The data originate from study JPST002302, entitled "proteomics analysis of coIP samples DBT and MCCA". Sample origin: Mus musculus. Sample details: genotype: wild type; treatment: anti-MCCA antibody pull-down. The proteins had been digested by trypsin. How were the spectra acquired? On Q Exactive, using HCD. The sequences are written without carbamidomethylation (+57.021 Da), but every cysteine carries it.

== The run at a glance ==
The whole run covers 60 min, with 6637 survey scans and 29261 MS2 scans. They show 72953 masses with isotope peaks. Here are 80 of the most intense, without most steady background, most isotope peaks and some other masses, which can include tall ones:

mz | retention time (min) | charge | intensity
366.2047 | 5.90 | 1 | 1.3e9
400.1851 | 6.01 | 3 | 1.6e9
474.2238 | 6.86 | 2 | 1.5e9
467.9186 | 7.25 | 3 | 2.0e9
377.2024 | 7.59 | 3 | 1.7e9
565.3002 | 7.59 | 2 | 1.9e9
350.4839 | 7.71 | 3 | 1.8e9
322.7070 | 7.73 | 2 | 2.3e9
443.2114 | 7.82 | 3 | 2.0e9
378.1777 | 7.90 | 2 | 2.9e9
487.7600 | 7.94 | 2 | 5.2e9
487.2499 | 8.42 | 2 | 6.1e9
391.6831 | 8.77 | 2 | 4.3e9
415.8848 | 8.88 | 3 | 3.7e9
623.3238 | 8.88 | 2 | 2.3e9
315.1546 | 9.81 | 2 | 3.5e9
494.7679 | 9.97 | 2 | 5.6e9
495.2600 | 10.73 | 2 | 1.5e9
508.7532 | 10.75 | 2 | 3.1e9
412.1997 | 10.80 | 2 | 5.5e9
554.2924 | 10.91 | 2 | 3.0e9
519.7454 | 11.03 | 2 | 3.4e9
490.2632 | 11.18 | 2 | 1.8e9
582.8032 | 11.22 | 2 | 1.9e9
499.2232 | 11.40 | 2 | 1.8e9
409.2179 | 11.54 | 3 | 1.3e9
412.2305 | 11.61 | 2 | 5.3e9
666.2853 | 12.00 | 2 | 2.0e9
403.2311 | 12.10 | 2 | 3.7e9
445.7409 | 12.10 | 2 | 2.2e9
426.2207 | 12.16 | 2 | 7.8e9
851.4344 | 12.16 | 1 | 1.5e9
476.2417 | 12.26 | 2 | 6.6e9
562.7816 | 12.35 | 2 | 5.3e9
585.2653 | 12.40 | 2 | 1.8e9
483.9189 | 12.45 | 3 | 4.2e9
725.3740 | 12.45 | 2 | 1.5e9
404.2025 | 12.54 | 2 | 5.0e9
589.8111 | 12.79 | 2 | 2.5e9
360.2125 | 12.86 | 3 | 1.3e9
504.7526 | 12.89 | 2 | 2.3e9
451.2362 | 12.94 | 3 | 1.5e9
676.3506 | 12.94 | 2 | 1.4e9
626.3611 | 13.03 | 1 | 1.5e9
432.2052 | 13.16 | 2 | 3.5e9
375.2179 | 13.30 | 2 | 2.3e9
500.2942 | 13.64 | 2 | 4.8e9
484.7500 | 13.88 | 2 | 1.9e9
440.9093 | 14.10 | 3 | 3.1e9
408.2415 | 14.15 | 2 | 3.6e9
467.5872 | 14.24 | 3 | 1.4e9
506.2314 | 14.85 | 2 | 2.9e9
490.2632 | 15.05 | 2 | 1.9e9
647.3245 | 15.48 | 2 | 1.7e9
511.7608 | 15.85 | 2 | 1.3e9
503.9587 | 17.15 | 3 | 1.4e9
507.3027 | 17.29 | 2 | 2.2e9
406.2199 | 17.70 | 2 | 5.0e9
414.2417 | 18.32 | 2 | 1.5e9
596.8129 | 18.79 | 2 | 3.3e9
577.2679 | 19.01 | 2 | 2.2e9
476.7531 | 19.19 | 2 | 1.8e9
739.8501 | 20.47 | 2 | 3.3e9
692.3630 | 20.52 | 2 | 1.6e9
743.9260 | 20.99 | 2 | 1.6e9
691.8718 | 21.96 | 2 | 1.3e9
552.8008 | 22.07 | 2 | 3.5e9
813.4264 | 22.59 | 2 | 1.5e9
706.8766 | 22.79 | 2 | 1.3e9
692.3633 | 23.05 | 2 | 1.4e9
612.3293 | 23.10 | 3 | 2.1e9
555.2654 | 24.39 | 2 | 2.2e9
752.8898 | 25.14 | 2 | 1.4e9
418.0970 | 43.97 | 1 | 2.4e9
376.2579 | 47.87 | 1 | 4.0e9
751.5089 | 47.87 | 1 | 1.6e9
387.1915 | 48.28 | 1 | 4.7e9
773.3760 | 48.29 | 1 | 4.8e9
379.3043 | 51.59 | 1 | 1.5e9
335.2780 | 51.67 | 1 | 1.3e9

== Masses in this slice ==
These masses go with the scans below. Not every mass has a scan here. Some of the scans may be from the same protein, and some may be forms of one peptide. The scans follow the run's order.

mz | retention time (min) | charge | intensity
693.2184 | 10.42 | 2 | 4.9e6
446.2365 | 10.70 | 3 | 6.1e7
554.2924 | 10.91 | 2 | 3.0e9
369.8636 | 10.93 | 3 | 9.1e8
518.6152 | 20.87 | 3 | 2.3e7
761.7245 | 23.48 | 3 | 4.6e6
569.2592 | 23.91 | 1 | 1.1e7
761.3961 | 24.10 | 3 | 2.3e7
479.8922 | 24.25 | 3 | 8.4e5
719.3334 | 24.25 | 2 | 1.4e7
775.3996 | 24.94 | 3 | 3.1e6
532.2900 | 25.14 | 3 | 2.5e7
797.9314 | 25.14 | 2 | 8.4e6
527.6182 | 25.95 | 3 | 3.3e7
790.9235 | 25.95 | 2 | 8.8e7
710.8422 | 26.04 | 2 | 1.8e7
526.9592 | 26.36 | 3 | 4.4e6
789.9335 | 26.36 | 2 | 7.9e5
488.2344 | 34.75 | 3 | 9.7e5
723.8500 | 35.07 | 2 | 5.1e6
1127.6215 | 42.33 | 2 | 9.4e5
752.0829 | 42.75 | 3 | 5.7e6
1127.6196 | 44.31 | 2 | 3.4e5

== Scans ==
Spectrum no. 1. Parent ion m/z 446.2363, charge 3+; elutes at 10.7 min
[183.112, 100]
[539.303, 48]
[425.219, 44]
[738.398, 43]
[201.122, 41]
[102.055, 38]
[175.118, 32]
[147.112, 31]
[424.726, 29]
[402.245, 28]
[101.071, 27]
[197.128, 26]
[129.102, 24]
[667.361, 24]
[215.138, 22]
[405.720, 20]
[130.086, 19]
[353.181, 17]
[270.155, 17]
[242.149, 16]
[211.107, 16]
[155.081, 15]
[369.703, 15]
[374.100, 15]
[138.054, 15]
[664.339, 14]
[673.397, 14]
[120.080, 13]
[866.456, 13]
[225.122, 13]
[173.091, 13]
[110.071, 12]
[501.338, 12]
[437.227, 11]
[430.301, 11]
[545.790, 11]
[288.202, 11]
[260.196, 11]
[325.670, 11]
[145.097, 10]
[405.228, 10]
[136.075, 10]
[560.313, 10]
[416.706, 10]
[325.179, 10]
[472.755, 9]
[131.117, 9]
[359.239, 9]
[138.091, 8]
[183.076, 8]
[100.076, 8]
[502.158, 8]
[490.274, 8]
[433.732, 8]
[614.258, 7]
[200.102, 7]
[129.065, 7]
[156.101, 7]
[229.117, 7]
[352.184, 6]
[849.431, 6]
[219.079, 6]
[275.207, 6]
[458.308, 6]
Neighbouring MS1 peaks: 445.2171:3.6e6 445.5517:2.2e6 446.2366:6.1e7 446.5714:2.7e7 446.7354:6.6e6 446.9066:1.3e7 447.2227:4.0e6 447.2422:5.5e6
Top candidate: EVELQAQHNLR (0.99)
Labelled peaks:
[183.112, 100] ?
[539.303, 48] y4
[425.219, 44] y7-NH3++
[738.398, 43] y6
[201.122, 41] a2
[102.055, 38] a1
[175.118, 32] y1
[147.112, 31] ?
[424.726, 29] ?
[402.245, 28] y3
[101.071, 27] Imm-Q
[197.128, 26] ?
[129.102, 24] ?
[667.361, 24] y5
[215.138, 22] ?
[405.720, 20] ?
[130.086, 19] ?
[353.181, 17] ?
[270.155, 17] y4++
[242.149, 16] ?
[211.107, 16] b2-H2O
[155.081, 15] ?
[369.703, 15] y6++
[374.100, 15] ?
[138.054, 15] ?
[664.339, 14] ?
[673.397, 14] ?
[120.080, 13] ?
[866.456, 13] y7
[225.122, 13] ?
[173.091, 13] ?
[110.071, 12] Imm-H
[501.338, 12] ?
[437.227, 11] ?
[430.301, 11] ?
[545.790, 11] y9-H2O++
[288.202, 11] y2
[260.196, 11] ?
[325.670, 11] y5-NH3++
[145.097, 10] ?
[405.228, 10] ?
[136.075, 10] ?
[560.313, 10] ?
[416.706, 10] ?
[325.179, 10] ?
[472.755, 9] ?
[131.117, 9] ?
[359.239, 9] ?
[138.091, 8] ?
[183.076, 8] ?
[100.076, 8] ?
[502.158, 8] ?
[490.274, 8] y8++
[433.732, 8] y7++
[614.258, 7] ?
[200.102, 7] ?
[129.065, 7] ?
[156.101, 7] ?
[229.117, 7] b2
[352.184, 6] ?
[849.431, 6] y7-NH3
[219.079, 6] ?
[275.207, 6] ?
[458.308, 6] ?

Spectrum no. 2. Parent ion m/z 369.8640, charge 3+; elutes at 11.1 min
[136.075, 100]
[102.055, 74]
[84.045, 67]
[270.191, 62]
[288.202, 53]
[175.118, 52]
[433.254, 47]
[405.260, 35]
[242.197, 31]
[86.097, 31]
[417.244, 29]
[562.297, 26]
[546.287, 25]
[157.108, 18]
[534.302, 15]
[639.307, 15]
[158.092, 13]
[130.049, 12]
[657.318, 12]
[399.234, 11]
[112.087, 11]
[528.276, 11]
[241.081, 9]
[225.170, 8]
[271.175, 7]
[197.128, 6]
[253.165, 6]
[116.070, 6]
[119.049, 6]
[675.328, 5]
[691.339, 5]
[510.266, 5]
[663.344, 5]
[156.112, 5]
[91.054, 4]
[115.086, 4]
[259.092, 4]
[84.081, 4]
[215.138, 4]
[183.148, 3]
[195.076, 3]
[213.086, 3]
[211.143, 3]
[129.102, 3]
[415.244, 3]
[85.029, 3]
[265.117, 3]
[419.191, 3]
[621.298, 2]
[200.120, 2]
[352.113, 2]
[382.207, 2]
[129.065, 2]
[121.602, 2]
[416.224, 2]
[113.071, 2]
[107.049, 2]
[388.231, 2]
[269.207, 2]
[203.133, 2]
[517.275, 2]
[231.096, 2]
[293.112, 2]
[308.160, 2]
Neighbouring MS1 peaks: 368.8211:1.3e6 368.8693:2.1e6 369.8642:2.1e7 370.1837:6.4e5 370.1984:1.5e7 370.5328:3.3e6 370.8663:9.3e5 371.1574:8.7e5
Top candidate: RLYEEEIR (0.85)
Labelled peaks:
[136.075, 100] Imm-Y
[102.055, 74] Imm-E
[84.045, 67] Imm-E-H2O
[270.191, 62] b2
[288.202, 53] y2
[175.118, 52] y1
[433.254, 47] b3
[405.260, 35] a3
[242.197, 31] a2
[86.097, 31] Imm-L/I
[417.244, 29] y3
[562.297, 26] b4
[546.287, 25] y4
[157.108, 18] y1-H2O
[534.302, 15] a4
[639.307, 15] ?
[158.092, 13] y1-NH3
[130.049, 12] ?
[657.318, 12] y5-H2O
[399.234, 11] y3-H2O
[112.087, 11] Imm-R-NH3
[528.276, 11] y4-H2O
[241.081, 9] EE-H2O internal
[225.170, 8] ?
[271.175, 7] y2-NH3
[197.128, 6] ?
[253.165, 6] b2-NH3
[116.070, 6] ?
[119.049, 6] ?
[675.328, 5] y5
[691.339, 5] b5
[510.266, 5] ?
[663.344, 5] a5
[156.112, 5] ?
[91.054, 4] ?
[115.086, 4] ?
[259.092, 4] EE internal
[84.081, 4] ?
[215.138, 4] ?
[183.148, 3] ?
[195.076, 3] ?
[213.086, 3] ?
[211.143, 3] ?
[129.102, 3] ?
[415.244, 3] b3-H2O
[85.029, 3] ?
[265.117, 3] YE-CO internal
[419.191, 3] ?
[621.298, 2] ?
[200.120, 2] y3-H2O++
[352.113, 2] ?
[382.207, 2] ?
[129.065, 2] ?
[121.602, 2] ?
[416.224, 2] b3-NH3
[113.071, 2] ?
[107.049, 2] ?
[388.231, 2] ?
[269.207, 2] ?
[203.133, 2] ?
[517.275, 2] ?
[231.096, 2] EE-CO internal
[293.112, 2] YE internal
[308.160, 2] ?

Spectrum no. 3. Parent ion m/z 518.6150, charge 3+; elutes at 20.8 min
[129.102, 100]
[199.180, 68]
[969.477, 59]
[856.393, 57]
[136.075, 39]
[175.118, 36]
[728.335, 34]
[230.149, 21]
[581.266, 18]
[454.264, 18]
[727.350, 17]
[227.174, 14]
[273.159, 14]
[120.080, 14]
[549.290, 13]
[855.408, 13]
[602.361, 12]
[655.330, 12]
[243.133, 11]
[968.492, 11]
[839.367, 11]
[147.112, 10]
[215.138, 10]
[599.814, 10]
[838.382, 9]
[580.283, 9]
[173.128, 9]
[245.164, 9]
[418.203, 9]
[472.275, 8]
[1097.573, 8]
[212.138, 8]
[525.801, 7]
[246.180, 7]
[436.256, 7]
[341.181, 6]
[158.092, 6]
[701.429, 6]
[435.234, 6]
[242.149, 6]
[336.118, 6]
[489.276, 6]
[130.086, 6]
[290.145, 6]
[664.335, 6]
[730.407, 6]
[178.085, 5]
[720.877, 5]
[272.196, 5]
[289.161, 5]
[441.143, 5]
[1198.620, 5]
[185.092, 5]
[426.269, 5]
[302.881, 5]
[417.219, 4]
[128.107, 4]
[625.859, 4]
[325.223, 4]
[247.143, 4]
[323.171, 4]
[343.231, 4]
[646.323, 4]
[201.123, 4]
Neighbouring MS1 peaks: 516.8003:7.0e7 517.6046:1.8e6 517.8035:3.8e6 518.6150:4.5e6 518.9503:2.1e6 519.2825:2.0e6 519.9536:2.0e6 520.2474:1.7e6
Top candidate: LLETKLQFYQN(deam)R (0.65); or LLETKLQFYQ(deam)NR (0.30)
Same sequence; the site is what is uncertain.
Labelled peaks (top candidate):
[129.102, 100] ?
[199.180, 68] a2
[969.477, 59] y7
[856.393, 57] y6
[136.075, 39] Imm-Y
[175.118, 36] y1
[728.335, 34] y5
[230.149, 21] TK internal
[581.266, 18] y4
[454.264, 18] ?
[727.350, 17] ?
[227.174, 14] b2
[273.159, 14] ?
[120.080, 14] Imm-F
[549.290, 13] y8++
[855.408, 13] ?
[602.361, 12] ?
[655.330, 12] y10-H2O++
[243.133, 11] LE internal
[968.492, 11] ?
[839.367, 11] y6-NH3
[147.112, 10] ?
[215.138, 10] LE-CO internal
[599.814, 10] y9++
[838.382, 9] ?
[580.283, 9] ?
[173.128, 9] ?
[245.164, 9] ?
[418.203, 9] y3
[472.275, 8] LETK internal
[1097.573, 8] y8
[212.138, 8] TK-H2O internal
[525.801, 7] ?
[246.180, 7] ?
[436.256, 7] ?
[341.181, 6] ?
[158.092, 6] y1-NH3
[701.429, 6] ?
[435.234, 6] ?
[242.149, 6] LQ internal
[336.118, 6] ?
[489.276, 6] ?
[130.086, 6] ?
[290.145, 6] y2
[664.335, 6] y10++
[730.407, 6] ?
[178.085, 5] ?
[720.877, 5] y11++
[272.196, 5] ?
[289.161, 5] ?
[441.143, 5] ?
[1198.620, 5] y9
[185.092, 5] ?
[426.269, 5] ?
[302.881, 5] ?
[417.219, 4] ?
[128.107, 4] ?
[625.859, 4] ?
[325.223, 4] TKL-H2O internal
[247.143, 4] ?
[323.171, 4] ?
[343.231, 4] TKL internal
[646.323, 4] ?
[201.123, 4] ?

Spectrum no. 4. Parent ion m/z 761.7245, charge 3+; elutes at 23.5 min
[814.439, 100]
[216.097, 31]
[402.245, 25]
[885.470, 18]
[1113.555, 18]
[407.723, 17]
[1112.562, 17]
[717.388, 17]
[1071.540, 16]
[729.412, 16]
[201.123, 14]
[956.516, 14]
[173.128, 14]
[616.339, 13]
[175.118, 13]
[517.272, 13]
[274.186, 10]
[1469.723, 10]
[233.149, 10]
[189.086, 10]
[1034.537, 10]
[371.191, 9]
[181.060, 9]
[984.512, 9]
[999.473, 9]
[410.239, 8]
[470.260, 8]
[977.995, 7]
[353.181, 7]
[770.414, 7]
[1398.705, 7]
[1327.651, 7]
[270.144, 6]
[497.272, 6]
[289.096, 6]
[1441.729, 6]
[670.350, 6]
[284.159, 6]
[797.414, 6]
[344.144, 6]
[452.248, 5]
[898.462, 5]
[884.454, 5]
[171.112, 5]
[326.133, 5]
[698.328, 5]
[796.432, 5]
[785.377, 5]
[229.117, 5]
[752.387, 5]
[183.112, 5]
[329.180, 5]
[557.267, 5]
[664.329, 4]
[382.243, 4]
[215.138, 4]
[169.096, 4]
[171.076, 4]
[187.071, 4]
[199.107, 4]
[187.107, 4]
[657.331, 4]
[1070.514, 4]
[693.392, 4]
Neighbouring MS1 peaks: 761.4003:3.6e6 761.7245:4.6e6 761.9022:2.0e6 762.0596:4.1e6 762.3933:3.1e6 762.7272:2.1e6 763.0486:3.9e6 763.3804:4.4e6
Top candidate: SQLGDRLN(deam)VEVDAAPTVDLNR (0.50)
Labelled peaks:
[814.439, 100] y7
[216.097, 31] b2
[402.245, 25] y3
[885.470, 18] y8
[1113.555, 18] b10
[407.723, 17] y7++
[1112.562, 17] ?
[717.388, 17] y6
[1071.540, 16] y10
[729.412, 16] ?
[201.123, 14] TV internal
[956.516, 14] y9
[173.128, 14] TV-CO internal
[616.339, 13] y5
[175.118, 13] y1
[517.272, 13] y4
[274.186, 10] ?
[1469.723, 10] b14
[233.149, 10] ?
[189.086, 10] ?
[1034.537, 10] y19++
[371.191, 9] ?
[181.060, 9] ?
[984.512, 9] b9
[999.473, 9] ?
[410.239, 8] ?
[470.260, 8] ?
[977.995, 7] y18++
[353.181, 7] ?
[770.414, 7] b7
[1398.705, 7] ?
[1327.651, 7] b12
[270.144, 6] APT internal
[497.272, 6] ?
[289.096, 6] ?
[1441.729, 6] a14
[670.350, 6] ?
[284.159, 6] ?
[797.414, 6] y7-NH3
[344.144, 6] N(deam)VE internal
[452.248, 5] ?
[898.462, 5] ?
[884.454, 5] ?
[171.112, 5] LG internal
[326.133, 5] N(deam)VE-H2O internal
[698.328, 5] ?
[796.432, 5] y7-H2O
[785.377, 5] ?
[229.117, 5] LN(deam) internal
[752.387, 5] ?
[183.112, 5] TV-H2O internal
[329.180, 5] b3
[557.267, 5] ?
[664.329, 4] b12++
[382.243, 4] ?
[215.138, 4] ?
[169.096, 4] AP internal
[171.076, 4] ?
[187.071, 4] DA internal
[199.107, 4] PT internal
[187.107, 4] ?
[657.331, 4] b6
[1070.514, 4] ?
[693.392, 4] ?

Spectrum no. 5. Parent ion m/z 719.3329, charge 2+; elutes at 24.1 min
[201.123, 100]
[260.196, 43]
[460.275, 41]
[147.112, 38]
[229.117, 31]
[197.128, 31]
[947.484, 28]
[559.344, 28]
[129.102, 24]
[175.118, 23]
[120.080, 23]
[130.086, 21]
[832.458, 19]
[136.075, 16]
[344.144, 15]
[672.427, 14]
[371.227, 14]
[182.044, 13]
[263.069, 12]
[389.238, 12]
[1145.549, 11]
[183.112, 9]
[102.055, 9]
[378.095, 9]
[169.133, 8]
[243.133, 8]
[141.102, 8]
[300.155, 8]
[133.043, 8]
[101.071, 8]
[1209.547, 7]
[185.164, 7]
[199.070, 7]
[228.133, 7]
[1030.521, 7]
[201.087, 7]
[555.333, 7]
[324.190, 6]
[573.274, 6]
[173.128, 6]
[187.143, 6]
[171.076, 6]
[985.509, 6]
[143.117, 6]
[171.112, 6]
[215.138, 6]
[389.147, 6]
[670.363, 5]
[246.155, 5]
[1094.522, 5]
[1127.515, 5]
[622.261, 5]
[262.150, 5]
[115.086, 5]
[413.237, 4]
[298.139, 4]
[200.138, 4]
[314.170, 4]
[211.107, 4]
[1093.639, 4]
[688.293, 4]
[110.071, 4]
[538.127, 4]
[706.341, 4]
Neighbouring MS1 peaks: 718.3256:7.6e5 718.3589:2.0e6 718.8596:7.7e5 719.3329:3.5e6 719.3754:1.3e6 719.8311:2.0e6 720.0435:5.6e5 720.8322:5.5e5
Top candidate: DLN(deam)M(ox)DCIVAEIK (0.99)
Labelled peaks:
[201.123, 100] a2
[260.196, 43] y2
[460.275, 41] y4
[147.112, 38] y1
[229.117, 31] b2
[197.128, 31] ?
[947.484, 28] y8
[559.344, 28] y5
[129.102, 24] y1-H2O
[175.118, 23] ?
[120.080, 23] ?
[130.086, 21] y1-NH3
[832.458, 19] y7
[136.075, 16] ?
[344.144, 15] b3
[672.427, 14] y6
[371.227, 14] y3-H2O
[182.044, 13] ?
[263.069, 12] N(deam)M(ox) internal
[389.238, 12] y3
[1145.549, 11] y10-CH4SO
[183.112, 9] ?
[102.055, 9] Imm-E
[378.095, 9] N(deam)M(ox)D internal
[169.133, 8] ?
[243.133, 8] EI internal
[141.102, 8] ?
[300.155, 8] VAE internal
[133.043, 8] Imm-C(cam)
[101.071, 8] ?
[1209.547, 7] y10
[185.164, 7] ?
[199.070, 7] ?
[228.133, 7] ?
[1030.521, 7] y9-CH4SO
[201.087, 7] AE internal
[555.333, 7] ?
[324.190, 6] ?
[573.274, 6] ?
[173.128, 6] ?
[187.143, 6] ?
[171.076, 6] ?
[985.509, 6] ?
[143.117, 6] VA-CO internal
[171.112, 6] VA internal
[215.138, 6] EI-CO internal
[389.147, 6] DCI internal
[670.363, 5] ?
[246.155, 5] ?
[1094.522, 5] y9
[1127.515, 5] ?
[622.261, 5] ?
[262.150, 5] ?
[115.086, 5] ?
[413.237, 4] IVAE internal
[298.139, 4] ?
[200.138, 4] ?
[314.170, 4] AEI internal
[211.107, 4] b2-H2O
[1093.639, 4] ?
[688.293, 4] ?
[110.071, 4] ?
[538.127, 4] N(deam)M(ox)DC internal
[706.341, 4] ?

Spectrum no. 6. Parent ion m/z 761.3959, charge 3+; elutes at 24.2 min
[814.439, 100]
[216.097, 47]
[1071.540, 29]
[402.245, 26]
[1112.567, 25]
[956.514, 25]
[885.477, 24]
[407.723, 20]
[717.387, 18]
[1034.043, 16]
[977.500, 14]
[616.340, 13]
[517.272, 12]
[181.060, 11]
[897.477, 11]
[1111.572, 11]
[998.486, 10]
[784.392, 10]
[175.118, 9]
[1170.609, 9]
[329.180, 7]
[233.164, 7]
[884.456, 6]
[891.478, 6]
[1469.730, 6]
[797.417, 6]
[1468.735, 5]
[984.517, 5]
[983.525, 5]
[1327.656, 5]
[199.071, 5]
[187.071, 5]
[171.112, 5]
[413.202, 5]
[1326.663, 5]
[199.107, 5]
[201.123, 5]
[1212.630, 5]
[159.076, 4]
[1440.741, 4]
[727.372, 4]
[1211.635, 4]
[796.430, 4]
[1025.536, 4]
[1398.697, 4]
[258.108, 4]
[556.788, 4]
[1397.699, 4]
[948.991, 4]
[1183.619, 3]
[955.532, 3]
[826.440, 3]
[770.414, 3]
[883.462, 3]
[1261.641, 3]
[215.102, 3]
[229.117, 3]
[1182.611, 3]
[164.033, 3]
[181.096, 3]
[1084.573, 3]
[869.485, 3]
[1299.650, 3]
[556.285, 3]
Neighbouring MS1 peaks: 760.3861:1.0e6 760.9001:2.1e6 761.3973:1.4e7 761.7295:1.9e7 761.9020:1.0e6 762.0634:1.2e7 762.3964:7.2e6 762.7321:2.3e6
Top candidate: SQLGDRLNVEVDAAPTVDLNR (0.99)
Labelled peaks:
[814.439, 100] y7
[216.097, 47] b2
[1071.540, 29] y10
[402.245, 26] y3
[1112.567, 25] b10
[956.514, 25] y9
[885.477, 24] y8
[407.723, 20] y7++
[717.387, 18] y6
[1034.043, 16] y19++
[977.500, 14] y18++
[616.340, 13] y5
[517.272, 12] y4
[181.060, 11] ?
[897.477, 11] ?
[1111.572, 11] ?
[998.486, 10] ?
[784.392, 10] ?
[175.118, 9] y1
[1170.609, 9] y11
[329.180, 7] b3
[233.164, 7] ?
[884.456, 6] b8
[891.478, 6] y16++
[1469.730, 6] b14 isotope
[797.417, 6] y7-NH3
[1468.735, 5] b14
[984.517, 5] ?
[983.525, 5] b9
[1327.656, 5] b12 isotope
[199.071, 5] b2-NH3
[187.071, 5] DA internal
[171.112, 5] LG internal
[413.202, 5] PTVD internal
[1326.663, 5] b12
[199.107, 5] PT internal
[201.123, 5] TV internal
[1212.630, 5] b11 isotope
[159.076, 4] DA-CO internal
[1440.741, 4] a14
[727.372, 4] ?
[1211.635, 4] b11
[796.430, 4] y7-H2O
[1025.536, 4] y19-NH3++
[1398.697, 4] b13 isotope
[258.108, 4] DAA internal
[556.788, 4] b10++
[1397.699, 4] b13
[948.991, 4] y17++
[1183.619, 3] ?
[955.532, 3] a9
[826.440, 3] ?
[770.414, 3] b7
[883.462, 3] b17++
[1261.641, 3] ?
[215.102, 3] VD internal
[229.117, 3] VE internal
[1182.611, 3] ?
[164.033, 3] ?
[181.096, 3] PT-H2O internal
[1084.573, 3] a10
[869.485, 3] ?
[1299.650, 3] y12
[556.285, 3] ?

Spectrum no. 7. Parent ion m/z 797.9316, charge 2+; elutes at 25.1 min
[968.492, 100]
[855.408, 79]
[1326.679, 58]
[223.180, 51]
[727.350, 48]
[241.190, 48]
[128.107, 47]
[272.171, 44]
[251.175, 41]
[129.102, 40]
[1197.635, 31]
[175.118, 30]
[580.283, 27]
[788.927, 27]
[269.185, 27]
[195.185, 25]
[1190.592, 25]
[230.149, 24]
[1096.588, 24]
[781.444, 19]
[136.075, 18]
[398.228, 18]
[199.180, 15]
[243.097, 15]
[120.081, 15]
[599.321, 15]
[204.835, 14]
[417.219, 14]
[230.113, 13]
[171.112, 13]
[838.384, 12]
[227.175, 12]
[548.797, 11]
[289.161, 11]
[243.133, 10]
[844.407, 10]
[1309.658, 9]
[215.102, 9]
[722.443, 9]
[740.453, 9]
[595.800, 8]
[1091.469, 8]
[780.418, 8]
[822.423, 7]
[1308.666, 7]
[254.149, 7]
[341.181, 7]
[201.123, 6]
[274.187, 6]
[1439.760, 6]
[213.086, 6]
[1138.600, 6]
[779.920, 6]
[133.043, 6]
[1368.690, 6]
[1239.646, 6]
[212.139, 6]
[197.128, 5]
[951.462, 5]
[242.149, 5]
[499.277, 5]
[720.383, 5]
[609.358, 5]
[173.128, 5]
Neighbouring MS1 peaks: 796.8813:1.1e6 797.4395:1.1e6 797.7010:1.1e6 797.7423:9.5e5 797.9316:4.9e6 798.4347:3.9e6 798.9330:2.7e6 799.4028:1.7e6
Top candidate: (ac)-LLETKLQFYQNR (0.90)
Labelled peaks:
[968.492, 100] y7
[855.408, 79] y6
[1326.679, 58] y10
[223.180, 51] ?
[727.350, 48] y5
[241.190, 48] a2
[128.107, 47] a1
[272.171, 44] ?
[251.175, 41] b2-H2O
[129.102, 40] ?
[1197.635, 31] y9
[175.118, 30] y1
[580.283, 27] y4
[788.927, 27] p-H2O++
[269.185, 27] b2
[195.185, 25] ?
[1190.592, 25] ?
[230.149, 24] TK internal
[1096.588, 24] y8
[781.444, 19] ?
[136.075, 18] Imm-Y
[398.228, 18] b3
[199.180, 15] ?
[243.097, 15] ?
[120.081, 15] Imm-F
[599.321, 15] y9++
[204.835, 14] ?
[417.219, 14] y3
[230.113, 13] ?
[171.112, 13] ?
[838.384, 12] y6-NH3
[227.175, 12] ?
[548.797, 11] y8++
[289.161, 11] y2
[243.133, 10] LE internal
[844.407, 10] ?
[1309.658, 9] y10-NH3
[215.102, 9] ?
[722.443, 9] b6-H2O
[740.453, 9] b6
[595.800, 8] ?
[1091.469, 8] ?
[780.418, 8] ?
[822.423, 7] ?
[1308.666, 7] y10-H2O
[254.149, 7] ?
[341.181, 7] ?
[201.123, 6] ?
[274.187, 6] ?
[1439.760, 6] y11
[213.086, 6] ?
[1138.600, 6] ?
[779.920, 6] ?
[133.043, 6] ?
[1368.690, 6] ?
[1239.646, 6] ?
[212.139, 6] TK-H2O internal
[197.128, 5] ?
[951.462, 5] y7-NH3
[242.149, 5] LQ internal
[499.277, 5] b4
[720.383, 5] y11++
[609.358, 5] b5-H2O
[173.128, 5] ?

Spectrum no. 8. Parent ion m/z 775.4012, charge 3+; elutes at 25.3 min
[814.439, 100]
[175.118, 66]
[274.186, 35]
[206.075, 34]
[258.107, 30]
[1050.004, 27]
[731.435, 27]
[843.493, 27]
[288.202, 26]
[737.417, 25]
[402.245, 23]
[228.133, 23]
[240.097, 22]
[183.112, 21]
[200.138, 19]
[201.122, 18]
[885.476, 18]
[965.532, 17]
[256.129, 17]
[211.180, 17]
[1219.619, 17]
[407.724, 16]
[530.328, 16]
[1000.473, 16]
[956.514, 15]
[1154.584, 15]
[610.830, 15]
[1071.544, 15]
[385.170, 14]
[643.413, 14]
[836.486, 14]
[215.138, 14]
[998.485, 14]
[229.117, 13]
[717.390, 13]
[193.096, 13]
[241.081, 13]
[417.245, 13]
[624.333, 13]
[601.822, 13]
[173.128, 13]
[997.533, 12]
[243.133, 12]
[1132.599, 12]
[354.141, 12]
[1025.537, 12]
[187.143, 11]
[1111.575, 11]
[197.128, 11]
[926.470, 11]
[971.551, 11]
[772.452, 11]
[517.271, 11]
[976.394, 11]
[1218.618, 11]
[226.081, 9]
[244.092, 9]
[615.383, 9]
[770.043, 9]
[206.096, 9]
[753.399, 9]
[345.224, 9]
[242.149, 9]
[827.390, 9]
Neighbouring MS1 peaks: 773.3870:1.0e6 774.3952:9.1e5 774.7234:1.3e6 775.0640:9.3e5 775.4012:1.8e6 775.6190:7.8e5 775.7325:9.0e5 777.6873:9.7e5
Compared with scan 6, the neutral mass is about 42.02 Da heavier. Shared peaks include that scan's y3, y4, y6, y7, y7++, y8, y9 and y10. Moved by the same mass: that scan's b2 to 258.11, b8 to 926.47, b9 to 1025.54, b10 to 1154.58.
Top candidate: (ac)-SQLGDRLNVEVDAAPTVDLNR (0.85)
Labelled peaks:
[814.439, 100] y7
[175.118, 66] y1
[274.186, 35] ?
[206.075, 34] ?
[258.107, 30] b2
[1050.004, 27] ?
[731.435, 27] ?
[843.493, 27] ?
[288.202, 26] ?
[737.417, 25] ?
[402.245, 23] y3
[228.133, 23] ?
[240.097, 22] b2-H2O
[183.112, 21] ?
[200.138, 19] ?
[201.122, 18] ?
[885.476, 18] y8
[965.532, 17] ?
[256.129, 17] ?
[211.180, 17] ?
[1219.619, 17] ?
[407.724, 16] y7++
[530.328, 16] ?
[1000.473, 16] ?
[956.514, 15] y9
[1154.584, 15] b10
[610.830, 15] ?
[1071.544, 15] y10
[385.170, 14] ?
[643.413, 14] ?
[836.486, 14] ?
[215.138, 14] ?
[998.485, 14] ?
[229.117, 13] ?
[717.390, 13] y6
[193.096, 13] ?
[241.081, 13] b2-NH3
[417.245, 13] ?
[624.333, 13] ?
[601.822, 13] ?
[173.128, 13] ?
[997.533, 12] ?
[243.133, 12] ?
[1132.599, 12] ?
[354.141, 12] ?
[1025.537, 12] b9
[187.143, 11] ?
[1111.575, 11] ?
[197.128, 11] ?
[926.470, 11] b8
[971.551, 11] ?
[772.452, 11] ?
[517.271, 11] y4
[976.394, 11] ?
[1218.618, 11] ?
[226.081, 9] ?
[244.092, 9] ?
[615.383, 9] ?
[770.043, 9] ?
[206.096, 9] ?
[753.399, 9] ?
[345.224, 9] ?
[242.149, 9] ?
[827.390, 9] ?

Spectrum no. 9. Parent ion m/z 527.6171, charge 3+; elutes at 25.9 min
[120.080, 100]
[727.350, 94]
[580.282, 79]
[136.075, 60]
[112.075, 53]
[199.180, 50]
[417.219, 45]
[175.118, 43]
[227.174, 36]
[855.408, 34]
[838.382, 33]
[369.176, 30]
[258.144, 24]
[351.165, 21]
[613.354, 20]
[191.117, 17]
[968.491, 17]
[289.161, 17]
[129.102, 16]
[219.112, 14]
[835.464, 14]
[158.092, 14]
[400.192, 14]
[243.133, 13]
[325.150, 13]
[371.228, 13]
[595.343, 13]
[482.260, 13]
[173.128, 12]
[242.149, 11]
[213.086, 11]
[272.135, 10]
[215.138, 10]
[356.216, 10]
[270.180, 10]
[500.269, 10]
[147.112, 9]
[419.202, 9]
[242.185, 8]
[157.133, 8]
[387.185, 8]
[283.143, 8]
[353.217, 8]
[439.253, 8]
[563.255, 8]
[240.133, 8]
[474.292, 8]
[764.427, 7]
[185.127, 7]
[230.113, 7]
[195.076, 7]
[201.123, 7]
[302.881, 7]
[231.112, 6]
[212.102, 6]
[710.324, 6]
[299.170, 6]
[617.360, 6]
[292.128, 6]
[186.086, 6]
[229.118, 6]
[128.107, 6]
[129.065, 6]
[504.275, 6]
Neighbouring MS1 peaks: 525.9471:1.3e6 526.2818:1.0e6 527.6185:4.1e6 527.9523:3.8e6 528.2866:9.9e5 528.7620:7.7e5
Compared with scan 7, this peptide measures about 14.02 Da lighter. The peaks in common include that scan's y1, y2, y3, y4, y5, y6 and y7.
Top candidate: LLETK(fo)LQFYQNR (0.90)
Labelled peaks:
[120.080, 100] Imm-F
[727.350, 94] y5
[580.282, 79] y4
[136.075, 60] Imm-Y
[112.075, 53] ?
[199.180, 50] a2
[417.219, 45] y3
[175.118, 43] y1
[227.174, 36] b2
[855.408, 34] y6
[838.382, 33] y6-NH3
[369.176, 30] ETK(fo)-H2O internal
[258.144, 24] TK(fo) internal
[351.165, 21] ?
[613.354, 20] b5
[191.117, 17] ?
[968.491, 17] y7
[289.161, 17] y2
[129.102, 16] ?
[219.112, 14] ?
[835.464, 14] ?
[158.092, 14] y1-NH3
[400.192, 14] y3-NH3
[243.133, 13] LE internal
[325.150, 13] ?
[371.228, 13] TK(fo)L internal
[595.343, 13] b5-H2O
[482.260, 13] ?
[173.128, 12] ?
[242.149, 11] LQ internal
[213.086, 11] ?
[272.135, 10] y2-NH3
[215.138, 10] LE-CO internal
[356.216, 10] b3
[270.180, 10] K(fo)L internal
[500.269, 10] LETK(fo) internal
[147.112, 9] ?
[419.202, 9] ?
[242.185, 8] K(fo)L-CO internal
[157.133, 8] ?
[387.185, 8] ETK(fo) internal
[283.143, 8] ?
[353.217, 8] TK(fo)L-H2O internal
[439.253, 8] b4-H2O
[563.255, 8] y4-NH3
[240.133, 8] TK(fo)-H2O internal
[474.292, 8] ?
[764.427, 7] ?
[185.127, 7] ?
[230.113, 7] ?
[195.076, 7] ?
[201.123, 7] ?
[302.881, 7] ?
[231.112, 6] ?
[212.102, 6] ?
[710.324, 6] y5-NH3
[299.170, 6] ?
[617.360, 6] ?
[292.128, 6] YQ internal
[186.086, 6] ?
[229.118, 6] ?
[128.107, 6] ?
[129.065, 6] ?
[504.275, 6] ?

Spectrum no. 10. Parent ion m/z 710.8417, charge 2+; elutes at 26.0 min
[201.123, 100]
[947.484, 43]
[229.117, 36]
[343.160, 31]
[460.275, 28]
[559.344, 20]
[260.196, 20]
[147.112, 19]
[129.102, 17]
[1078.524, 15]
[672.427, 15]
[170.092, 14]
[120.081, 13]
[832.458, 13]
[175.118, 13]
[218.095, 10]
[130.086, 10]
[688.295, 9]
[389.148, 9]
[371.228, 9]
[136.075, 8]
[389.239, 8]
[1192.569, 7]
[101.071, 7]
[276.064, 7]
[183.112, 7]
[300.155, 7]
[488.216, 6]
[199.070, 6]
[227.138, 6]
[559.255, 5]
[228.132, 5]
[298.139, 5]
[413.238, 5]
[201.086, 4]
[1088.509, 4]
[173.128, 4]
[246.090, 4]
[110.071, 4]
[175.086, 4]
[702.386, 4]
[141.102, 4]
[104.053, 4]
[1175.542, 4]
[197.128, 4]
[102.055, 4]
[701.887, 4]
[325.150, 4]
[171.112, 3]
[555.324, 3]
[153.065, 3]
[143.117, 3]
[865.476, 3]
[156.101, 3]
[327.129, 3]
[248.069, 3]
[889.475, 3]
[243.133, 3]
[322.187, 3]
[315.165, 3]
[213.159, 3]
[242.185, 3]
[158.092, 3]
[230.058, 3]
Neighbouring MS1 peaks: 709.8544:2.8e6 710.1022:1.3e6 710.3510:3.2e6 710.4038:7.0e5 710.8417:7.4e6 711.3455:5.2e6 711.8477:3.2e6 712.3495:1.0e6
Relative to scan 5, this peptide measures about 16.98 Da lighter. The peaks in common include that scan's y1, y2, y3, y4, y5, y6, y7 and y8. Shifted by that mass: scan 5's y10 to 1192.57.
Top candidate: DLNMDCIVAEIK (0.99)
Labelled peaks:
[201.123, 100] a2
[947.484, 43] y8
[229.117, 36] b2
[343.160, 31] b3
[460.275, 28] y4
[559.344, 20] y5
[260.196, 20] y2
[147.112, 19] y1
[129.102, 17] y1-H2O
[1078.524, 15] y9
[672.427, 15] y6
[170.092, 14] ?
[120.081, 13] ?
[832.458, 13] y7
[175.118, 13] ?
[218.095, 10] NM-CO internal
[130.086, 10] y1-NH3
[688.295, 9] ?
[389.148, 9] DCI internal
[371.228, 9] y3-H2O
[136.075, 8] ?
[389.239, 8] y3
[1192.569, 7] y10
[101.071, 7] ?
[276.064, 7] DC internal
[183.112, 7] ?
[300.155, 7] VAE internal
[488.216, 6] DCIV internal
[199.070, 6] ?
[227.138, 6] ?
[559.255, 5] ?
[228.132, 5] LN internal
[298.139, 5] ?
[413.238, 5] IVAE internal
[201.086, 4] AE internal
[1088.509, 4] ?
[173.128, 4] ?
[246.090, 4] NM internal
[110.071, 4] ?
[175.086, 4] ?
[702.386, 4] ?
[141.102, 4] ?
[104.053, 4] Imm-M
[1175.542, 4] y10-NH3
[197.128, 4] ?
[102.055, 4] Imm-E
[701.887, 4] ?
[325.150, 4] b3-H2O
[171.112, 3] VA internal
[555.324, 3] ?
[153.065, 3] ?
[143.117, 3] VA-CO internal
[865.476, 3] ?
[156.101, 3] ?
[327.129, 3] ?
[248.069, 3] DC-CO internal
[889.475, 3] ?
[243.133, 3] EI internal
[322.187, 3] ?
[315.165, 3] a3
[213.159, 3] IV internal
[242.185, 3] y2-H2O
[158.092, 3] ?
[230.058, 3] ?

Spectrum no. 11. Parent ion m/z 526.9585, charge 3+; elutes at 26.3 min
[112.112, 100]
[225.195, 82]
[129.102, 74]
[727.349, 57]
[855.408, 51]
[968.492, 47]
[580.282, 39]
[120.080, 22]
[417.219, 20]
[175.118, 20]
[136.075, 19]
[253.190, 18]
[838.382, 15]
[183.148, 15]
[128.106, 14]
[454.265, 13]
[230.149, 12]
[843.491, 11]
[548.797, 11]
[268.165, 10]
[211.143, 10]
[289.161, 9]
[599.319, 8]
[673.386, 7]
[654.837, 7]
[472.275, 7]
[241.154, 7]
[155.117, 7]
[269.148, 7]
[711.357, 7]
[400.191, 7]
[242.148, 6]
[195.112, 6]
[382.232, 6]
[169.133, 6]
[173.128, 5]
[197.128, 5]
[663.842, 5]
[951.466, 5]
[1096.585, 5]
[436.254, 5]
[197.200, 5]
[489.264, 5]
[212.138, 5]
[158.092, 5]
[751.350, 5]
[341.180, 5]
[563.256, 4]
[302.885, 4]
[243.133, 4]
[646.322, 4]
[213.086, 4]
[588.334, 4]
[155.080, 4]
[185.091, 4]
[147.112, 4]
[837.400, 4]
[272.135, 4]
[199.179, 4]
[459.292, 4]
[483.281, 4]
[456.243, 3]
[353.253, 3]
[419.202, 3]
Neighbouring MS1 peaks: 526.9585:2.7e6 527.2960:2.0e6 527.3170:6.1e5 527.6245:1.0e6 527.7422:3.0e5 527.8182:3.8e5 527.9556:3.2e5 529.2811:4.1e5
Compared with scan 9, this peptide measures about 1.98 Da lighter. Recurring here: scan 9's y1, y2, y3, y4, y5, y6 and y7.
Top candidate: (+26)-LLETKLQFYQNR (0.85)
Labelled peaks:
[112.112, 100] a1
[225.195, 82] a2
[129.102, 74] ?
[727.349, 57] y5
[855.408, 51] y6
[968.492, 47] y7
[580.282, 39] y4
[120.080, 22] Imm-F
[417.219, 20] y3
[175.118, 20] y1
[136.075, 19] Imm-Y
[253.190, 18] b2
[838.382, 15] y6-NH3
[183.148, 15] ?
[128.106, 14] ?
[454.265, 13] ?
[230.149, 12] TK internal
[843.491, 11] ?
[548.797, 11] y8++
[268.165, 10] ?
[211.143, 10] ?
[289.161, 9] y2
[599.319, 8] y9++
[673.386, 7] ?
[654.837, 7] y10-H2O++
[472.275, 7] LETK internal
[241.154, 7] ?
[155.117, 7] ?
[269.148, 7] ?
[711.357, 7] ?
[400.191, 7] y3-NH3
[242.148, 6] LQ internal
[195.112, 6] ?
[382.232, 6] b3
[169.133, 6] ?
[173.128, 5] ?
[197.128, 5] ?
[663.842, 5] y10++
[951.466, 5] y7-NH3
[1096.585, 5] y8
[436.254, 5] ?
[197.200, 5] ?
[489.264, 5] ?
[212.138, 5] TK-H2O internal
[158.092, 5] y1-NH3
[751.350, 5] ?
[341.180, 5] ?
[563.256, 4] y4-NH3
[302.885, 4] ?
[243.133, 4] LE internal
[646.322, 4] ?
[213.086, 4] ?
[588.334, 4] ?
[155.080, 4] ?
[185.091, 4] ?
[147.112, 4] ?
[837.400, 4] ?
[272.135, 4] y2-NH3
[199.179, 4] ?
[459.292, 4] ?
[483.281, 4] b4
[456.243, 3] ?
[353.253, 3] ?
[419.202, 3] ?

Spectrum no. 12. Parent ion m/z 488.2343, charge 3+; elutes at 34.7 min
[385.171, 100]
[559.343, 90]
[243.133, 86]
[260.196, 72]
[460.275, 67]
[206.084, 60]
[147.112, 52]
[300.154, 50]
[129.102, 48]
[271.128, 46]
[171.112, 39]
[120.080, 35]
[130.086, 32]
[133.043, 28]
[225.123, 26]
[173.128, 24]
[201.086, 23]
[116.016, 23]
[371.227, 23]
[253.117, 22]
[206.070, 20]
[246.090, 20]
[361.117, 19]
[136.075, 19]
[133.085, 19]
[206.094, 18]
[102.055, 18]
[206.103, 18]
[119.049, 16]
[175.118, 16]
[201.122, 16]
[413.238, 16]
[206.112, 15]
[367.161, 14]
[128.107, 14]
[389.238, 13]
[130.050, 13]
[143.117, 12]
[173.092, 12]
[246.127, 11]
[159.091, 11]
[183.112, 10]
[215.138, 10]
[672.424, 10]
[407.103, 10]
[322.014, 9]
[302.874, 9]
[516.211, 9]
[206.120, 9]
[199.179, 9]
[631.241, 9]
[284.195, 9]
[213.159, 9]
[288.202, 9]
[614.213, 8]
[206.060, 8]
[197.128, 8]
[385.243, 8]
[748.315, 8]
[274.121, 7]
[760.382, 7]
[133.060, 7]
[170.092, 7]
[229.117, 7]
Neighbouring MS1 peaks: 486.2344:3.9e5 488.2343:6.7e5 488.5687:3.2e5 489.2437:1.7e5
Relative to scan 10, this peptide measures about 42.01 Da heavier. Recurring here: scan 10's y1, y2, y3, y4, y5 and y6. Moved by the same mass: scan 10's b2 to 271.13, b3 to 385.17.
Top candidate: (ac)-DLNMDCIVAEIK (0.80)
Labelled peaks:
[385.171, 100] b3
[559.343, 90] y5
[243.133, 86] a2
[260.196, 72] y2
[460.275, 67] y4
[206.084, 60] ?
[147.112, 52] y1
[300.154, 50] VAE internal
[129.102, 48] y1-H2O
[271.128, 46] b2
[171.112, 39] VA internal
[120.080, 35] ?
[130.086, 32] y1-NH3
[133.043, 28] Imm-C(cam)
[225.123, 26] ?
[173.128, 24] ?
[201.086, 23] AE internal
[116.016, 23] ?
[371.227, 23] y3-H2O
[253.117, 22] b2-H2O
[206.070, 20] ?
[246.090, 20] NM internal
[361.117, 19] NMD internal
[136.075, 19] ?
[133.085, 19] ?
[206.094, 18] ?
[102.055, 18] Imm-E
[206.103, 18] ?
[119.049, 16] ?
[175.118, 16] ?
[201.122, 16] ?
[413.238, 16] IVAE internal
[206.112, 15] ?
[367.161, 14] b3-H2O
[128.107, 14] ?
[389.238, 13] y3
[130.050, 13] a1
[143.117, 12] VA-CO internal
[173.092, 12] AE-CO internal
[246.127, 11] CI-CO internal
[159.091, 11] ?
[183.112, 10] ?
[215.138, 10] ?
[672.424, 10] y6
[407.103, 10] MDC internal
[322.014, 9] ?
[302.874, 9] ?
[516.211, 9] b4
[206.120, 9] ?
[199.179, 9] ?
[631.241, 9] b5
[284.195, 9] IVA internal
[213.159, 9] IV internal
[288.202, 9] ?
[614.213, 8] b5-NH3
[206.060, 8] ?
[197.128, 8] ?
[385.243, 8] ?
[748.315, 8] ?
[274.121, 7] CI internal
[760.382, 7] ?
[133.060, 7] ?
[170.092, 7] ?
[229.117, 7] ?

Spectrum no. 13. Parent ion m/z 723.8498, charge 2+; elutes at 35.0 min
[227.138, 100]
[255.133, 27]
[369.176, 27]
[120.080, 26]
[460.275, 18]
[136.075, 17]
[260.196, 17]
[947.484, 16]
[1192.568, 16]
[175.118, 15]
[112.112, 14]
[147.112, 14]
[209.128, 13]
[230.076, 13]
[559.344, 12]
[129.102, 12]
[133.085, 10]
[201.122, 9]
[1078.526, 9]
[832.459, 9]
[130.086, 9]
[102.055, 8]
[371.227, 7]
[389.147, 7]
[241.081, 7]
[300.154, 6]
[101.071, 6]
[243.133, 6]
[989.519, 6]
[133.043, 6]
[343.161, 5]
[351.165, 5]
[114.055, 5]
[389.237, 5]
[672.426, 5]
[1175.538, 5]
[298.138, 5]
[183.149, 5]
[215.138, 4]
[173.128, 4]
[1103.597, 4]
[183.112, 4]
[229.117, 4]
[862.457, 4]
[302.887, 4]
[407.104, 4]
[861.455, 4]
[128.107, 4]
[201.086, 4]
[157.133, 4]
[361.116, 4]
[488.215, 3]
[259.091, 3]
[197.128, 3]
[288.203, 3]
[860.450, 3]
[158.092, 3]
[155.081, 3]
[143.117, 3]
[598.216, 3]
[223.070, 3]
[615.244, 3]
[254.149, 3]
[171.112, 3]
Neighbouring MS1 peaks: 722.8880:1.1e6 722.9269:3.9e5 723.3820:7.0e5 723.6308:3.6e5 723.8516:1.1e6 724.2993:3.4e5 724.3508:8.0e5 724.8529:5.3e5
Against scan 10, this peptide measures about 26.02 Da heavier. Recurring here: that scan's y3, y4, y5, y6, y7, y8, y9 and y10. Moved by the same mass: that scan's b2 to 255.13, b3 to 369.18.
Top candidate: (+26)-DLNMDCIVAEIK (0.80)
Labelled peaks:
[227.138, 100] a2
[255.133, 27] b2
[369.176, 27] b3
[120.080, 26] ?
[460.275, 18] y4
[136.075, 17] ?
[260.196, 17] y2
[947.484, 16] y8
[1192.568, 16] y10
[175.118, 15] ?
[112.112, 14] ?
[147.112, 14] y1
[209.128, 13] ?
[230.076, 13] ?
[559.344, 12] y5
[129.102, 12] y1-H2O
[133.085, 10] ?
[201.122, 9] ?
[1078.526, 9] y9
[832.459, 9] y7
[130.086, 9] y1-NH3
[102.055, 8] Imm-E
[371.227, 7] y3-H2O
[389.147, 7] DCI internal
[241.081, 7] ?
[300.154, 6] VAE internal
[101.071, 6] ?
[243.133, 6] EI internal
[989.519, 6] ?
[133.043, 6] Imm-C(cam)
[343.161, 5] ?
[351.165, 5] b3-H2O
[114.055, 5] a1
[389.237, 5] y3
[672.426, 5] y6
[1175.538, 5] y10-NH3
[298.138, 5] ?
[183.149, 5] ?
[215.138, 4] EI-CO internal
[173.128, 4] ?
[1103.597, 4] ?
[183.112, 4] ?
[229.117, 4] ?
[862.457, 4] ?
[302.887, 4] ?
[407.104, 4] MDC internal
[861.455, 4] ?
[128.107, 4] ?
[201.086, 4] AE internal
[157.133, 4] ?
[361.116, 4] NMD internal
[488.215, 3] DCIV internal
[259.091, 3] ?
[197.128, 3] ?
[288.203, 3] ?
[860.450, 3] ?
[158.092, 3] ?
[155.081, 3] ?
[143.117, 3] VA-CO internal
[598.216, 3] b5-NH3
[223.070, 3] ?
[615.244, 3] b5
[254.149, 3] ?
[171.112, 3] VA internal

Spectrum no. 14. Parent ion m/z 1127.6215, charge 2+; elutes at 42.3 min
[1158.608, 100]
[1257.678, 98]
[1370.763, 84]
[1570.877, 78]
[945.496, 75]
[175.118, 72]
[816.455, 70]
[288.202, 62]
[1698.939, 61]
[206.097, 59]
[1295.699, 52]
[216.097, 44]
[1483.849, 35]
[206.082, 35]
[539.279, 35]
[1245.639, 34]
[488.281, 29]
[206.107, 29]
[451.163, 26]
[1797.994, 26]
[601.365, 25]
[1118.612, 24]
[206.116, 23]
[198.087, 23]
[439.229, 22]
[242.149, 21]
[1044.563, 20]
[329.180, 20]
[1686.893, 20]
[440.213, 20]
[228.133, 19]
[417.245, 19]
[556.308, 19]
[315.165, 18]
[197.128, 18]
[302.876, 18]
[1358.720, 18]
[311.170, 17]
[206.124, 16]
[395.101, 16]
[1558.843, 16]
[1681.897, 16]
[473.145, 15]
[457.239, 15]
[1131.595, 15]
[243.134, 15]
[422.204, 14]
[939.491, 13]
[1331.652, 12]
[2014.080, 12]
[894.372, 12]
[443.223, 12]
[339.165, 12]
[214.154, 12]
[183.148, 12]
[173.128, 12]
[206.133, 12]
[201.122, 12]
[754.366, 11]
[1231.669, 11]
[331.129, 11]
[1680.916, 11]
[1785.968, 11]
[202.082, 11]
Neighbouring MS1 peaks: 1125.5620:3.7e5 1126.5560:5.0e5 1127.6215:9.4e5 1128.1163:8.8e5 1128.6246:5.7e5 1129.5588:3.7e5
Top candidate: QLNQVQSLIVSVESQLAEIR (0.98)
Labelled peaks:
[1158.608, 100] ?
[1257.678, 98] ?
[1370.763, 84] ?
[1570.877, 78] ?
[945.496, 75] y8
[175.118, 72] y1
[816.455, 70] y7
[288.202, 62] y2
[1698.939, 61] ?
[206.097, 59] ?
[1295.699, 52] ?
[216.097, 44] ?
[1483.849, 35] ?
[206.082, 35] ?
[539.279, 35] ?
[1245.639, 34] ?
[488.281, 29] y4
[206.107, 29] ?
[451.163, 26] ?
[1797.994, 26] ?
[601.365, 25] y5
[1118.612, 24] p-H2O++
[206.116, 23] ?
[198.087, 23] ?
[439.229, 22] ?
[242.149, 21] b2
[1044.563, 20] y9
[329.180, 20] QSL internal
[1686.893, 20] ?
[440.213, 20] ?
[228.133, 19] ?
[417.245, 19] y3
[556.308, 19] ?
[315.165, 18] VQS internal
[197.128, 18] ?
[302.876, 18] ?
[1358.720, 18] ?
[311.170, 17] QSL-H2O internal
[206.124, 16] ?
[395.101, 16] ?
[1558.843, 16] ?
[1681.897, 16] ?
[473.145, 15] ?
[457.239, 15] ?
[1131.595, 15] y10
[243.134, 15] ?
[422.204, 14] ?
[939.491, 13] ?
[1331.652, 12] ?
[2014.080, 12] ?
[894.372, 12] ?
[443.223, 12] QVQS internal
[339.165, 12] b3-NH3
[214.154, 12] a2
[183.148, 12] ?
[173.128, 12] ?
[206.133, 12] ?
[201.122, 12] ?
[754.366, 11] ?
[1231.669, 11] ?
[331.129, 11] ?
[1680.916, 11] ?
[1785.968, 11] ?
[202.082, 11] ?

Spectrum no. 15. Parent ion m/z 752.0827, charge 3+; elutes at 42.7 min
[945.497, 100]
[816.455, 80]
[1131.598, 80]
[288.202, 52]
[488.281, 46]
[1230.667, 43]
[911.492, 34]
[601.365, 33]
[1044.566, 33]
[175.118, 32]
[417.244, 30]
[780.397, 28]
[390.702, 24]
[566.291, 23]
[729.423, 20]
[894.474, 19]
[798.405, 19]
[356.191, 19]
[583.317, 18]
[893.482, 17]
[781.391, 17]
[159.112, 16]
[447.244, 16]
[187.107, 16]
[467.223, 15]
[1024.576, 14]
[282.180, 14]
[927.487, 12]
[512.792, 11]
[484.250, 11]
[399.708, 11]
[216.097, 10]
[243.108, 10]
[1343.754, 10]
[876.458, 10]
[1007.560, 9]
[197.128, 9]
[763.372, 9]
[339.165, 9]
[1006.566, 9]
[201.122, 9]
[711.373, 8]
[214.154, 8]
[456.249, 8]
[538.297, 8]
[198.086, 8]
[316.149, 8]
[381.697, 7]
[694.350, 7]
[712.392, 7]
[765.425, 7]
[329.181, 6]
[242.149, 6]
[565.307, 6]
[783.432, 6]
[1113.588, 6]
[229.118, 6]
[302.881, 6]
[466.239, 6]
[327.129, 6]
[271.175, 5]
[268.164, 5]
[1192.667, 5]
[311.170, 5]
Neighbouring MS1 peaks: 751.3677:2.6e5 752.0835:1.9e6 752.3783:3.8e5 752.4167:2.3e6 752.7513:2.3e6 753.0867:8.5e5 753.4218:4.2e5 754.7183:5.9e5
The same neutral mass as scan 14, at another charge and at about the same time. The peaks in common include scan 14's y2, y3, y4, y5, y7, y8, y9 and y10.
Top candidate: QLNQVQSLIVSVESQLAEIR (0.99)
Labelled peaks:
[945.497, 100] y8
[816.455, 80] y7
[1131.598, 80] y10
[288.202, 52] y2
[488.281, 46] y4
[1230.667, 43] y11
[911.492, 34] b8
[601.365, 33] y5
[1044.566, 33] y9
[175.118, 32] y1
[417.244, 30] y3
[780.397, 28] b7-H2O
[390.702, 24] ?
[566.291, 23] b5-NH3
[729.423, 20] y6
[894.474, 19] ?
[798.405, 19] b7
[356.191, 19] b3
[583.317, 18] b5
[893.482, 17] b8-H2O
[781.391, 17] ?
[159.112, 16] VS-CO internal
[447.244, 16] ?
[187.107, 16] VS internal
[467.223, 15] b4-NH3
[1024.576, 14] b9
[282.180, 14] ?
[927.487, 12] y8-H2O
[512.792, 11] ?
[484.250, 11] b4
[399.708, 11] ?
[216.097, 10] QS internal
[243.108, 10] NQ internal
[1343.754, 10] y12
[876.458, 10] ?
[1007.560, 9] ?
[197.128, 9] ?
[763.372, 9] ?
[339.165, 9] b3-NH3
[1006.566, 9] b9-H2O
[201.122, 9] SL internal
[711.373, 8] b6
[214.154, 8] a2
[456.249, 8] ?
[538.297, 8] ?
[198.086, 8] QS-H2O internal
[316.149, 8] SVE internal
[381.697, 7] ?
[694.350, 7] b6-NH3
[712.392, 7] y6-NH3
[765.425, 7] ?
[329.181, 6] QSL internal
[242.149, 6] b2
[565.307, 6] b5-H2O
[783.432, 6] ?
[1113.588, 6] y10-H2O
[229.118, 6] VE internal
[302.881, 6] ?
[466.239, 6] b4-H2O
[327.129, 6] ?
[271.175, 5] y2-NH3
[268.164, 5] ?
[1192.667, 5] b11-H2O
[311.170, 5] QSL-H2O internal

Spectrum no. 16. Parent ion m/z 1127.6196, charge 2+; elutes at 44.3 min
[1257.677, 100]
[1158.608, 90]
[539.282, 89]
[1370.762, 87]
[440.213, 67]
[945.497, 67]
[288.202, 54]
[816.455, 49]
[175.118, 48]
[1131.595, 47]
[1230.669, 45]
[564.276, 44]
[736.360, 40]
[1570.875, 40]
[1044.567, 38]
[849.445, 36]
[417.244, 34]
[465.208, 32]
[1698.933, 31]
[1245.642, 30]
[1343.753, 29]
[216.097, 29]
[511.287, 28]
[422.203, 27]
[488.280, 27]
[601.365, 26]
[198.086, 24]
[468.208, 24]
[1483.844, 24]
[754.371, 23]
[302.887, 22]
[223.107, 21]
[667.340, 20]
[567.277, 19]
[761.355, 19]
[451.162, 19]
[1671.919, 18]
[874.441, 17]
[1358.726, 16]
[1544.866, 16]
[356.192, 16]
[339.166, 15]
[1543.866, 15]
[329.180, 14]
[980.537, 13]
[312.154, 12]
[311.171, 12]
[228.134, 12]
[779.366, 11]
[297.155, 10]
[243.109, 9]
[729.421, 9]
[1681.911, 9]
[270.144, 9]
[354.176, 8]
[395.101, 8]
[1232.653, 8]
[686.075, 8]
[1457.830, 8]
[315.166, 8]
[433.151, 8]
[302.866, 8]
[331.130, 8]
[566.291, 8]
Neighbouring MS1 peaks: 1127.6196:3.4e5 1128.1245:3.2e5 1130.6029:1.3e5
The same neutral mass as scan 15, at another charge, but 2 min later. The peaks in common include scan 15's y5, y6, y7, y8, y9, y10, y11 and y12.
Top candidate: QLNQVQSLIVSVESQLAEIR (0.99)
Labelled peaks:
[1257.677, 100] ?
[1158.608, 90] ?
[539.282, 89] ?
[1370.762, 87] ?
[440.213, 67] ?
[945.497, 67] y8
[288.202, 54] y2
[816.455, 49] y7
[175.118, 48] y1
[1131.595, 47] y10
[1230.669, 45] y11
[564.276, 44] ?
[736.360, 40] ?
[1570.875, 40] ?
[1044.567, 38] y9
[849.445, 36] ?
[417.244, 34] y3
[465.208, 32] ?
[1698.933, 31] ?
[1245.642, 30] ?
[1343.753, 29] y12
[216.097, 29] ?
[511.287, 28] ?
[422.203, 27] ?
[488.280, 27] y4
[601.365, 26] y5
[198.086, 24] ?
[468.208, 24] ?
[1483.844, 24] ?
[754.371, 23] ?
[302.887, 22] ?
[223.107, 21] ?
[667.340, 20] ?
[567.277, 19] ?
[761.355, 19] ?
[451.162, 19] ?
[1671.919, 18] y15
[874.441, 17] ?
[1358.726, 16] ?
[1544.866, 16] y14 isotope
[356.192, 16] b3
[339.166, 15] b3-NH3
[1543.866, 15] y14
[329.180, 14] QSL internal
[980.537, 13] ?
[312.154, 12] ?
[311.171, 12] QSL-H2O internal
[228.134, 12] ?
[779.366, 11] ?
[297.155, 10] VQS-H2O internal
[243.109, 9] ?
[729.421, 9] y6
[1681.911, 9] ?
[270.144, 9] ?
[354.176, 8] ?
[395.101, 8] ?
[1232.653, 8] ?
[686.075, 8] ?
[1457.830, 8] ?
[315.166, 8] VQS internal
[433.151, 8] ?
[302.866, 8] ?
[331.130, 8] ?
[566.291, 8] b5-NH3

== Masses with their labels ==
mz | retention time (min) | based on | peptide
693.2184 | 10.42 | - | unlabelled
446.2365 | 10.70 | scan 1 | EVELQAQHNLR
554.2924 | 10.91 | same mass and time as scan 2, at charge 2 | RLYEEEIR
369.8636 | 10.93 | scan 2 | RLYEEEIR
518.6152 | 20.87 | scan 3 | LLETKLQFYQN(deam)R (site uncertain)
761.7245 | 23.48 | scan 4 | SQLGDRLN(deam)VEVDAAPTVDLNR (uncertain)
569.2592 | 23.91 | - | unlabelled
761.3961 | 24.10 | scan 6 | SQLGDRLNVEVDAAPTVDLNR
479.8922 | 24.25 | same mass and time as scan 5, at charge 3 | DLN(deam)M(ox)DCIVAEIK
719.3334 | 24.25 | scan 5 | DLN(deam)M(ox)DCIVAEIK
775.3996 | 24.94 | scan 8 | (ac)-SQLGDRLNVEVDAAPTVDLNR
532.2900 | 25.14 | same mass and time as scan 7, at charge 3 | (ac)-LLETKLQFYQNR
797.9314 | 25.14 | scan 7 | (ac)-LLETKLQFYQNR
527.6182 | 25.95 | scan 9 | LLETK(fo)LQFYQNR
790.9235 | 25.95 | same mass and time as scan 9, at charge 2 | LLETK(fo)LQFYQNR
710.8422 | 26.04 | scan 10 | DLNMDCIVAEIK
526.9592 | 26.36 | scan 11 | (+26)-LLETKLQFYQNR
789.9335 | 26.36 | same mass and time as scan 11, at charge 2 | (+26)-LLETKLQFYQNR
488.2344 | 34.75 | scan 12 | (ac)-DLNMDCIVAEIK (uncertain)
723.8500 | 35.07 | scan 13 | (+26)-DLNMDCIVAEIK (uncertain)
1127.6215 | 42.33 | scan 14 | QLNQVQSLIVSVESQLAEIR
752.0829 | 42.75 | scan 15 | QLNQVQSLIVSVESQLAEIR
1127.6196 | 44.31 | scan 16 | QLNQVQSLIVSVESQLAEIR